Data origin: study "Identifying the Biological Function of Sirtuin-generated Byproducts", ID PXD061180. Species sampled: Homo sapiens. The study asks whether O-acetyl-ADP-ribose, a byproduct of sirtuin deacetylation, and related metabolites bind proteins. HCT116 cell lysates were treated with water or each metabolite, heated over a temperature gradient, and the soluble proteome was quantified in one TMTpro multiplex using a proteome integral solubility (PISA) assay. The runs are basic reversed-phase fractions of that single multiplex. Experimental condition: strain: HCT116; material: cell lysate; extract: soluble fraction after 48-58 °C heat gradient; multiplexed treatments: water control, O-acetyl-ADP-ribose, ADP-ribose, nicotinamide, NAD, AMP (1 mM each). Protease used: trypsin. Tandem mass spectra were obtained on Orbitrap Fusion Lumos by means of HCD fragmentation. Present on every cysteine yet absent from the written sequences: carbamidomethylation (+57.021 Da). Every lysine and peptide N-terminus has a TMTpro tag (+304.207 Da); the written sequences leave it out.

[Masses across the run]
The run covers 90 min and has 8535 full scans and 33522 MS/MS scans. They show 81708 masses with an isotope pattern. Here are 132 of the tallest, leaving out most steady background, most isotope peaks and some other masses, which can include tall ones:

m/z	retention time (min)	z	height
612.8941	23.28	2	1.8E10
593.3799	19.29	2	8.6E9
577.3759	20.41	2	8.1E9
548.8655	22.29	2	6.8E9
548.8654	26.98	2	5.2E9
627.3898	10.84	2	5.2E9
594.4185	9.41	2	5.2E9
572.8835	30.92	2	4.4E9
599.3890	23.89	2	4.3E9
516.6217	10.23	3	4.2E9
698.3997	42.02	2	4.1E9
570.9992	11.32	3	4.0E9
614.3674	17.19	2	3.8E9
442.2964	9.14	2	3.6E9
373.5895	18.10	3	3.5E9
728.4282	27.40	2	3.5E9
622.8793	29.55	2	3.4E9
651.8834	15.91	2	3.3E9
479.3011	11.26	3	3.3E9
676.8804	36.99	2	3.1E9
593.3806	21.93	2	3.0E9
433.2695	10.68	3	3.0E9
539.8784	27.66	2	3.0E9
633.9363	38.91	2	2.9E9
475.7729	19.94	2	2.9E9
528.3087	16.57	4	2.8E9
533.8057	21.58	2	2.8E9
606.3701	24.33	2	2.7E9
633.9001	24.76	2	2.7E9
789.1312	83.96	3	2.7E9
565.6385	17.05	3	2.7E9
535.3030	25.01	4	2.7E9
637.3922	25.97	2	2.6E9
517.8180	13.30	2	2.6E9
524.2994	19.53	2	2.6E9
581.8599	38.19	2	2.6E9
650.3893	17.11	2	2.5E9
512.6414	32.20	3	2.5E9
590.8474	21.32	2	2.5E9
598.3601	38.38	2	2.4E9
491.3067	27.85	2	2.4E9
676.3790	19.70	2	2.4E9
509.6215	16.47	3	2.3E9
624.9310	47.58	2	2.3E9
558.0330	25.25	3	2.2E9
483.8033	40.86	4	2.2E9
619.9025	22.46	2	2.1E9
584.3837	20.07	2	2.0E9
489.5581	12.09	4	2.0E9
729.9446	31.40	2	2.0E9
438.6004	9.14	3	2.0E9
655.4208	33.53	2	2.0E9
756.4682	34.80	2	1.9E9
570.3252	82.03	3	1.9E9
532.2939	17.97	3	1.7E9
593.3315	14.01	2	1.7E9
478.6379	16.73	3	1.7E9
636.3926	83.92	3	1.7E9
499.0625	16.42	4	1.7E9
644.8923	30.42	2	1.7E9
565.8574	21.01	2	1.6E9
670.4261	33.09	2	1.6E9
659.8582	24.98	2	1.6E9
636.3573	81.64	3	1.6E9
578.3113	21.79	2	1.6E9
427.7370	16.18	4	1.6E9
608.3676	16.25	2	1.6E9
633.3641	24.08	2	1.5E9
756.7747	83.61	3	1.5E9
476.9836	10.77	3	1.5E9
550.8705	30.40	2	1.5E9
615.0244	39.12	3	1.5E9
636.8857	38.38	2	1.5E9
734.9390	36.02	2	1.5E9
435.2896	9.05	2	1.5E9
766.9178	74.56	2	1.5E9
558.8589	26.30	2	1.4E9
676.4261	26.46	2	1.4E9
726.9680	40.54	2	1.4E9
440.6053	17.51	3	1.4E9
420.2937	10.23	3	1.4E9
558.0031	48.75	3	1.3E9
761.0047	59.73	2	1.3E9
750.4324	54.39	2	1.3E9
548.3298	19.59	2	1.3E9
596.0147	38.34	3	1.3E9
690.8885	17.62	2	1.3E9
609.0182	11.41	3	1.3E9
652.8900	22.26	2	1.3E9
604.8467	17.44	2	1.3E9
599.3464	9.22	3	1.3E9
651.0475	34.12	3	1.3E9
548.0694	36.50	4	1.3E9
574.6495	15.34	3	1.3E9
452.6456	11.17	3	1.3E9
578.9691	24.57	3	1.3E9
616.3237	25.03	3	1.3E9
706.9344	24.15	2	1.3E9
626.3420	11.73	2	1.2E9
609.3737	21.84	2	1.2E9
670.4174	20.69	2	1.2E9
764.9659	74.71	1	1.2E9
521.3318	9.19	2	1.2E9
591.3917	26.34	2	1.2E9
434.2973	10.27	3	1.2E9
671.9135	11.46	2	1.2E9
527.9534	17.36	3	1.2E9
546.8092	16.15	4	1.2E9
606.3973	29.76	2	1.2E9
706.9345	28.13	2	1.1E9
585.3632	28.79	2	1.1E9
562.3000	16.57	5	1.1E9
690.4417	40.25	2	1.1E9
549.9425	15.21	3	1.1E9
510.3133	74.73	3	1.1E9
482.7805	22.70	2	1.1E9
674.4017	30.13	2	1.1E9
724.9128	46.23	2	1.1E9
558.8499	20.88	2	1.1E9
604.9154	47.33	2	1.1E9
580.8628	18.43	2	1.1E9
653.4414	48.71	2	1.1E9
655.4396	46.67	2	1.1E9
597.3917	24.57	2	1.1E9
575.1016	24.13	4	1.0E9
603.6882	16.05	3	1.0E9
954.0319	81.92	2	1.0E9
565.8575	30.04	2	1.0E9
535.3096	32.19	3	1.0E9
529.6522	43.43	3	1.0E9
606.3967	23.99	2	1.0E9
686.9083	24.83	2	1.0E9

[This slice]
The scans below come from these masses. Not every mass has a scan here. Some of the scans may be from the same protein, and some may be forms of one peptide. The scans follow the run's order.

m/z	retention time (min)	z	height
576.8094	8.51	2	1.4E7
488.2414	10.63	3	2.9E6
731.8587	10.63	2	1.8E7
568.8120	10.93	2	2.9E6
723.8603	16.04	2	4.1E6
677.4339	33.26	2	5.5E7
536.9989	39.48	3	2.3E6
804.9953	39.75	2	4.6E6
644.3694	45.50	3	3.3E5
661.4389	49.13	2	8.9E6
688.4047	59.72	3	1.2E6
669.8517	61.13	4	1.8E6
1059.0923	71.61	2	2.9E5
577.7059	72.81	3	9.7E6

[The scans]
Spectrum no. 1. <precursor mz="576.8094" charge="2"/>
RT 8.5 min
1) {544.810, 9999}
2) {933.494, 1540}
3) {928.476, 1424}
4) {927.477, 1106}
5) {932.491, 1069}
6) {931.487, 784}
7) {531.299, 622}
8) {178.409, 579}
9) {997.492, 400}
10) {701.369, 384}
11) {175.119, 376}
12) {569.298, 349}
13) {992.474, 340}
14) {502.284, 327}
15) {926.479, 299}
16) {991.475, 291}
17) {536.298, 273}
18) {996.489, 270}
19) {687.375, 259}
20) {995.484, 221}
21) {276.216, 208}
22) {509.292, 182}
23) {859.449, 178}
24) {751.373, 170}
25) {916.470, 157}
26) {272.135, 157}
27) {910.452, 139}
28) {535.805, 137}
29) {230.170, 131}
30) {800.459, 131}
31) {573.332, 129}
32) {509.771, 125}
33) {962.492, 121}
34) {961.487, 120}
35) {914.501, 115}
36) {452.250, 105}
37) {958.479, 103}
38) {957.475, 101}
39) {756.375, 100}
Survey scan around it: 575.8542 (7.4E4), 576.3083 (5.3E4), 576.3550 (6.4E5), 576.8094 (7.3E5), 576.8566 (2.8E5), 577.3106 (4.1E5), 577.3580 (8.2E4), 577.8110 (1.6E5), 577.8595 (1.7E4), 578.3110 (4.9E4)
Marked peaks: p-CH4SO^2 544.81, y6 701.37, y1 175.12, b4-CH4SO 687.38, b4 751.37, y2-NH3 272.14, b5-CH4SO 800.46, b3-CH4SO 573.33, b6-NH3 13C 962.49, b6-NH3 961.49, b6-CH4SO 914.50, b1 452.25
Match: M[Oxidation]GQNLNR
Reliability: 0.90

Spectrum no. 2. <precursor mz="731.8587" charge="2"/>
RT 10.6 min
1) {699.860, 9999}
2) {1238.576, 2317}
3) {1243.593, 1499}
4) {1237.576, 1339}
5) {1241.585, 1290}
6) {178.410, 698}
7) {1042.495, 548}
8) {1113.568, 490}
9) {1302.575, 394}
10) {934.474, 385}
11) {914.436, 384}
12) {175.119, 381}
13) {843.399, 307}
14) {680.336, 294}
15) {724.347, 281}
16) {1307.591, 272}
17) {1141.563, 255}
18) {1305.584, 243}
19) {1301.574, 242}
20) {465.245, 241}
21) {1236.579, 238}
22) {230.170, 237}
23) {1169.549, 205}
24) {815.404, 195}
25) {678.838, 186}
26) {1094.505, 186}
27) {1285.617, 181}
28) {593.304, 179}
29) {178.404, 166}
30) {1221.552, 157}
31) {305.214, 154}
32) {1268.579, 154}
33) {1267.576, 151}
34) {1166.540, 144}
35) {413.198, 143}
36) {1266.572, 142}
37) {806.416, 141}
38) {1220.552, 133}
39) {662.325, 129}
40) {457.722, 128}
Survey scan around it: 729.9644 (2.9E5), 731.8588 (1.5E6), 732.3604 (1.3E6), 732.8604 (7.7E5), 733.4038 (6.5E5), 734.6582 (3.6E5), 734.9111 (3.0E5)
Marked peaks: p-CH4SO^2 699.86, b7 1042.50, a8 1113.57, y9-CH4SO 934.47, b6 914.44, y1 175.12, b5 843.40, b4 680.34, b8 1141.56, b1 465.25, a5 815.40, b3 593.30, tag ion 305.21, y7-CH4SO 806.42, b4-H2O 662.33
Match: CGASYAQVM[Oxidation]R
Reliability: 0.90

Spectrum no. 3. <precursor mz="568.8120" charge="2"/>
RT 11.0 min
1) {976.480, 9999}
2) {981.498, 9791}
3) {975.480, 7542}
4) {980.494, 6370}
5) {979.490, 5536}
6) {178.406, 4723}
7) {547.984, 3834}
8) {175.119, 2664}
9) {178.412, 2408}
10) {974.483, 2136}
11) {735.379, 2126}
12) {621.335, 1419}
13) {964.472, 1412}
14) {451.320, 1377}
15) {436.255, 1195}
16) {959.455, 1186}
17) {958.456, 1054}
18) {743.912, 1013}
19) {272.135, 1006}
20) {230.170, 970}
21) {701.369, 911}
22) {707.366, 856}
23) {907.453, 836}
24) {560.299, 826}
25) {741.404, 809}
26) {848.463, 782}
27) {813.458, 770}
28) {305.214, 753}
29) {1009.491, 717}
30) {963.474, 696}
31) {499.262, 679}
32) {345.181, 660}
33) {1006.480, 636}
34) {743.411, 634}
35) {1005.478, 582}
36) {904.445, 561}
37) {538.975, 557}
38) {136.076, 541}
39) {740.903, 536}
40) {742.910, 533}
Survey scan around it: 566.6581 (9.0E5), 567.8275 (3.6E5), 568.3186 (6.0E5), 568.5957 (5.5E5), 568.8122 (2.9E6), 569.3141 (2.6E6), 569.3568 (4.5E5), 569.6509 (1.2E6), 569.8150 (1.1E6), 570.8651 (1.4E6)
Compared with scan 1, this peptide measures about 15.99 Da lighter. Recurring here: that scan's y1 and y6. Shifted by that mass: that scan's b1 to 436.26, b4 to 735.38.
Marked peaks: y1 175.12, b4 735.38, b3 621.34, b1 436.26, y2-NH3 272.14, y6 701.37, p-NH3^2 560.30, b5 848.46, tag ion 305.21, y4-NH3 499.26
Match: MGQNLNR
Reliability: 0.90

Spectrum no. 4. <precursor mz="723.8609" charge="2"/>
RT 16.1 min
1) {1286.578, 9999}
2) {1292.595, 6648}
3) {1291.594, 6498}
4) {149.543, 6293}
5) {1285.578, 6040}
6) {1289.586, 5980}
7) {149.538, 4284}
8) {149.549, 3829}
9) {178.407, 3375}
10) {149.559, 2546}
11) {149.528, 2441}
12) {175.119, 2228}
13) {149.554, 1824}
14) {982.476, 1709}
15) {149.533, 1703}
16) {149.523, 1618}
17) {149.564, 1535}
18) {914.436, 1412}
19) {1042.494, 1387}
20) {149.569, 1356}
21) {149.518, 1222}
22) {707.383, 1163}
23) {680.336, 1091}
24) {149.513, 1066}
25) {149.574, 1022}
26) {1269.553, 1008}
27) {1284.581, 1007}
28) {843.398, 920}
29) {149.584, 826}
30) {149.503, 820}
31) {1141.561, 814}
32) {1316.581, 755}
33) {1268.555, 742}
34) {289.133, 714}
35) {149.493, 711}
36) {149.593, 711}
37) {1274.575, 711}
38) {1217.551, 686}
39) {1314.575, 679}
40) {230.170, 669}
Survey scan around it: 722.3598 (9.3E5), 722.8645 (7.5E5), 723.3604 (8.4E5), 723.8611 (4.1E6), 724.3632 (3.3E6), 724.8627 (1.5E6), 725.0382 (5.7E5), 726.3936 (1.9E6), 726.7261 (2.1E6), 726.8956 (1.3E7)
Compared with scan 2, this peptide measures about 16.00 Da lighter. The peaks in common include scan 2's b4, b5, b6, b7, b8 and y1.
Marked peaks: y1 175.12, y9 982.48, b6 914.44, b7 1042.49, b4 680.34, b5 843.40, b8 1141.56, y2-NH3 289.13
Match: CGASYAQVMR
Reliability: 0.90

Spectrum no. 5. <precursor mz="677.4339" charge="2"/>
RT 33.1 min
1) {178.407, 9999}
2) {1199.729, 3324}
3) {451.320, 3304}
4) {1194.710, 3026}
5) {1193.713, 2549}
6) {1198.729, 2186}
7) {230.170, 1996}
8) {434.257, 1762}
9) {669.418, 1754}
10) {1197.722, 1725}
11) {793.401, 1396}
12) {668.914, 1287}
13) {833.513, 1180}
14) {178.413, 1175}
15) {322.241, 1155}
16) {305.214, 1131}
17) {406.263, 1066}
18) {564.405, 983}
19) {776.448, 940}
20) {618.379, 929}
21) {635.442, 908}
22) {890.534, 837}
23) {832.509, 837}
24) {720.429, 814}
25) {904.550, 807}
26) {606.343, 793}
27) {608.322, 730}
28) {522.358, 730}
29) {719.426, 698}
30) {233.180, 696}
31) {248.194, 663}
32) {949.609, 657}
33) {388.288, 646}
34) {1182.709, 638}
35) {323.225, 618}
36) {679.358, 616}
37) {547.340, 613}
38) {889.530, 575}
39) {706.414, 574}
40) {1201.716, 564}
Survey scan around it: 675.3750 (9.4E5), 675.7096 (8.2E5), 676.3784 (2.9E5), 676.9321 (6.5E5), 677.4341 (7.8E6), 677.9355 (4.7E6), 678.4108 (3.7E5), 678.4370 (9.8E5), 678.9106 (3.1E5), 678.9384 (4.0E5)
Marked peaks: y1 451.32, tag ion 305.21, b1 406.26, y3 635.44, b5 832.51, b3 606.34, y2 522.36, b4 719.43
Match: TAELLAK
Reliability: 0.60

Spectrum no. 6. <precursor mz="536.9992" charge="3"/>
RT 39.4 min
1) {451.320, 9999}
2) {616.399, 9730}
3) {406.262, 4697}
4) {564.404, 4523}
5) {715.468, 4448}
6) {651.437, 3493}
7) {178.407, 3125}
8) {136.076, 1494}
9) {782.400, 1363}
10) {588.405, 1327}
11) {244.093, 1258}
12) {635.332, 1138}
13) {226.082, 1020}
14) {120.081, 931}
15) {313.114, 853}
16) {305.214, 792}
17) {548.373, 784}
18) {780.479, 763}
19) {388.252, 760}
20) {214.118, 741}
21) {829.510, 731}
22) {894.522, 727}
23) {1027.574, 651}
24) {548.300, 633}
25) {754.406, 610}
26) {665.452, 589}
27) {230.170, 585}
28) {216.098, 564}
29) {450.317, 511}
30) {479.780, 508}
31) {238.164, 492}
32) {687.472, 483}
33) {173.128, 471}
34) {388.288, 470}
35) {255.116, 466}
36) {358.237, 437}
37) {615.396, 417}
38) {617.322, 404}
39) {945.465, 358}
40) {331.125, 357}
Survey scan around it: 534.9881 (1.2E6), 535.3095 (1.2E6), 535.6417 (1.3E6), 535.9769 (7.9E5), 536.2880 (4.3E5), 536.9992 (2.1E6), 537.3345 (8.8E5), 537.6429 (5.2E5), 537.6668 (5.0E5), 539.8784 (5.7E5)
Marked peaks: y1 451.32, b3 616.40, b1 406.26, y2 564.40, b4 715.47, y3 651.44, a3 588.41, internal NE 244.09, internal NE-H2O 226.08, internal NES-H2O 313.11, tag ion 305.21, y4 780.48, internal VN 214.12, b5 829.51, y5 894.52, b7-H2O 1027.57, internal NE-CO 216.10, a4 687.47, internal NES 331.13
Match: TPLVNESLK
Reliability: 0.99

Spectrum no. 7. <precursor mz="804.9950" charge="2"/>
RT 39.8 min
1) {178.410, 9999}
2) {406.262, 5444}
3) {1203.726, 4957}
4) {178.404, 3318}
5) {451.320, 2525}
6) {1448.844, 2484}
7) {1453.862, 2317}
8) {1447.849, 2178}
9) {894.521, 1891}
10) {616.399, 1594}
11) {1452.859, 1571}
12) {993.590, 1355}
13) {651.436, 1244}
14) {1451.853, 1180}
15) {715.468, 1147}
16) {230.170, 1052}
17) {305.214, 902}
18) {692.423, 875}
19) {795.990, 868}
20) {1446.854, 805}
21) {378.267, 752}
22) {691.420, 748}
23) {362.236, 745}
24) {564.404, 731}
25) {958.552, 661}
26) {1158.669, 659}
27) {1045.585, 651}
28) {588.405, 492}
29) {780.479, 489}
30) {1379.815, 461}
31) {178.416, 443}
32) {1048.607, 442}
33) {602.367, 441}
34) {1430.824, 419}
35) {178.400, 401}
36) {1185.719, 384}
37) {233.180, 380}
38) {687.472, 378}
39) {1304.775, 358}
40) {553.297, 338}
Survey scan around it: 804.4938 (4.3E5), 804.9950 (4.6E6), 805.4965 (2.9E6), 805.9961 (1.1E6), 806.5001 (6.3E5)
Same neutral mass as scan 6, in a different charge state and at about the same time. The peaks in common include scan 6's b1, b3, b4, y1, y2, y3, y4 and y5.
Marked peaks: b1 406.26, y8 1203.73, y1 451.32, y5 894.52, b3 616.40, y6 993.59, y3 651.44, b4 715.47, tag ion 305.21, p-H2O^2 795.99, a1 378.27, y2 564.40, b6 958.55, b8 1158.67, b7 1045.59, a3 588.41, y4 780.48, y8^2 602.37, y8-H2O 1185.72, a4 687.47, internal PLVNE 553.30
Match: TPLVNESLK
Reliability: 0.99

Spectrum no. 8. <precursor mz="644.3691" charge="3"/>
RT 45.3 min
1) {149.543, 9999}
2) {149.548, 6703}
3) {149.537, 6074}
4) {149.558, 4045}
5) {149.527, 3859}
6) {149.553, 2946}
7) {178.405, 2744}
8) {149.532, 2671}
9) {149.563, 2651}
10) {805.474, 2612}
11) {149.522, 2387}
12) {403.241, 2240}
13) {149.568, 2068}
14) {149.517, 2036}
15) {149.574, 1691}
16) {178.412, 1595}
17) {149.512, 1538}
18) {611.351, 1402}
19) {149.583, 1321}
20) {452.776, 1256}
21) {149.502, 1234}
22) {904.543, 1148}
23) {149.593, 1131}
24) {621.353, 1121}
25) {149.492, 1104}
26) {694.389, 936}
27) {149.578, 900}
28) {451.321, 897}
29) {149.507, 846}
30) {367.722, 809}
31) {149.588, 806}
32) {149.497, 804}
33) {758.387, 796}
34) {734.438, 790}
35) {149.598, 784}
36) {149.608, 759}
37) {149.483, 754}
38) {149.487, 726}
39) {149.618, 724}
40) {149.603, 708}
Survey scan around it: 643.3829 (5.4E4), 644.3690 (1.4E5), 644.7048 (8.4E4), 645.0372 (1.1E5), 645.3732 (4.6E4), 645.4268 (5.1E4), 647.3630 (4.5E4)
Marked peaks: b6 805.47, y2 611.35, b7 904.54, b4 621.35, y3-CH4SO 694.39, y1 451.32, y3 758.39, b5 734.44
Match: TASGIAVVAVM[Oxidation]CK
Reliability: 0.90

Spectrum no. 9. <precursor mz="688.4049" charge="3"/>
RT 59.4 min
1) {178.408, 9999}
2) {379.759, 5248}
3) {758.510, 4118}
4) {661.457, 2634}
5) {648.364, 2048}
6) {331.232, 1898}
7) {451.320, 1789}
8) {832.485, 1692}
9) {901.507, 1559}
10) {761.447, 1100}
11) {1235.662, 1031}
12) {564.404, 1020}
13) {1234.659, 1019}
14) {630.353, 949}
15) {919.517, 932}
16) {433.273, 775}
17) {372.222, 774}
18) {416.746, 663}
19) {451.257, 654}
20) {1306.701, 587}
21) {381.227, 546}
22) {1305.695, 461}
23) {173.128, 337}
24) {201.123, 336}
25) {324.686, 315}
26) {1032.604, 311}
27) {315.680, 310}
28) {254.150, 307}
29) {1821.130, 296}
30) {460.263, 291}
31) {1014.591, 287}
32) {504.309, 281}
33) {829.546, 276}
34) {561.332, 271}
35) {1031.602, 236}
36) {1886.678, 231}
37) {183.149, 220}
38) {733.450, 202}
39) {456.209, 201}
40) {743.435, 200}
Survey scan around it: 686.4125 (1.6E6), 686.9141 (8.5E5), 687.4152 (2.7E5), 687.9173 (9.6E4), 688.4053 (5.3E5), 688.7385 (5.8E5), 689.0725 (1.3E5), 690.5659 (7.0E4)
Marked peaks: y4^2 379.76, y4 758.51, y3 661.46, b4 648.36, y3^2 331.23, y1 451.32, b6 832.49, b7-H2O 901.51, b5 761.45, b10 13C 1235.66, y2 564.40, b10 1234.66, b4-H2O 630.35, b7 919.52, b1 433.27, b11 13C 1306.70, b11 1305.70, internal SL-CO 173.13, internal SL 201.12, b8 1032.60, b8-H2O 1014.59, b2 504.31, y5 829.55, b3 561.33, y7 1031.60, a5 733.45, b5-H2O 743.44
Match: QAGSLASLSDAPPLK
Reliability: 0.99

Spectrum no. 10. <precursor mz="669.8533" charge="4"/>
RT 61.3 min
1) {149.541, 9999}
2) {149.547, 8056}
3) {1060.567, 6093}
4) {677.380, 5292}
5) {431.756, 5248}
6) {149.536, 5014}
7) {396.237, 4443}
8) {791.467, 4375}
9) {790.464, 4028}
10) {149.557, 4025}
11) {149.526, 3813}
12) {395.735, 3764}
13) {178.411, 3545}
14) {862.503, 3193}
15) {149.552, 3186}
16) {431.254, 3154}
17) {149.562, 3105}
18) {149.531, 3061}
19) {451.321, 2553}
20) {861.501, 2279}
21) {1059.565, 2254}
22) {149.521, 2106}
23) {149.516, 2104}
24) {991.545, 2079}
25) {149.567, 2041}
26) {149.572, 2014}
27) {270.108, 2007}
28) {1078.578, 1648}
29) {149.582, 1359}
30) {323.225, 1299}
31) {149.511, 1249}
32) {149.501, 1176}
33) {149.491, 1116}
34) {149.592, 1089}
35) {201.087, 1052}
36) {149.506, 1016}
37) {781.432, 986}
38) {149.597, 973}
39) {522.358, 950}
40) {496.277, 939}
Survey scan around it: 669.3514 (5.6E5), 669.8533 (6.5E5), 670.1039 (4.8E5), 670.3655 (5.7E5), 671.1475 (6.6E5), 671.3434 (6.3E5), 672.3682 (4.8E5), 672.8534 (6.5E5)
Marked peaks: none made
Match: none found

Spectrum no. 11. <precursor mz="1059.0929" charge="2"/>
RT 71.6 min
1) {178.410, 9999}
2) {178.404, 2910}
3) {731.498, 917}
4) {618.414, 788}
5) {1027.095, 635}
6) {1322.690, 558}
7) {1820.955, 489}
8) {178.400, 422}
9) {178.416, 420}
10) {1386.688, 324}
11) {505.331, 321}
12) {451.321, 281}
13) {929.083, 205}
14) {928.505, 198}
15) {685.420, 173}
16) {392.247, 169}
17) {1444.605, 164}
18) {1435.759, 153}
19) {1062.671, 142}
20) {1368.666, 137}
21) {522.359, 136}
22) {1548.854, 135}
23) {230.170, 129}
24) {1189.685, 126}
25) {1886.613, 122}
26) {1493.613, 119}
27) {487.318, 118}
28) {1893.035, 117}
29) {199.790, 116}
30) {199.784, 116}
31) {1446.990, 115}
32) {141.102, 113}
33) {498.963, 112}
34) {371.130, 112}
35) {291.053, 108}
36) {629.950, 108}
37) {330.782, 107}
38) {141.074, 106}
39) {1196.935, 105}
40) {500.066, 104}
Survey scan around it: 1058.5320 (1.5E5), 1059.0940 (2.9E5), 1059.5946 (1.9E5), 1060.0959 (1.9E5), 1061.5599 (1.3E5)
Marked peaks: b4 731.50, b3 618.41, p-CH4SO^2 1027.10, y9-CH4SO 1322.69, y9 1386.69, b2 505.33, y1 451.32, y5 928.51, y3 685.42, b1 392.25, y9-H2O 1368.67, y2 522.36, y11-CH4SO 1548.85, b8 1189.69, b2-H2O 487.32
Match: SLLLPVM[Oxidation]DQDYAK
Reliability: 0.98

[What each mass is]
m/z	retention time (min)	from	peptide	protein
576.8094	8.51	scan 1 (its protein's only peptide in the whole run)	M[Oxidation]GQNLNR	ILK (rests on one peptide)
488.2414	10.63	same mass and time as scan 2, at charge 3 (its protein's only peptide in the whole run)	CGASYAQVM[Oxidation]R	TXNRD2 (rests on one peptide)
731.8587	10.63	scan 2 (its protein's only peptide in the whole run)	CGASYAQVM[Oxidation]R	TXNRD2 (rests on one peptide)
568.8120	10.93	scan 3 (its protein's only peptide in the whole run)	MGQNLNR	ILK (rests on one peptide)
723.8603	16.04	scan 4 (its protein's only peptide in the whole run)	CGASYAQVMR	TXNRD2 (rests on one peptide)
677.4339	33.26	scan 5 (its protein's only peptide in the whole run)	TAELLAK (uncertain)	RTF1, if the peptide is right (rests on one peptide)
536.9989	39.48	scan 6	TPLVNESLK	CEP43
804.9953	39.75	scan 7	TPLVNESLK	CEP43
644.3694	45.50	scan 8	TASGIAVVAVM[Oxidation]CK	ELP3
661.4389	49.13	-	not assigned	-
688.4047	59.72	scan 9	QAGSLASLSDAPPLK	CEP43
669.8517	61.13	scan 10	not assigned	-
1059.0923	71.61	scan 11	SLLLPVM[Oxidation]DQDYAK	EMC1
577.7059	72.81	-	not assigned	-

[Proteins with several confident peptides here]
- Scans 6, 7 and 9: 2 peptides of Centrosomal protein 43 (CEP43, O95684). These scans cover residues 55-63 and 276-290 of its 399 residues.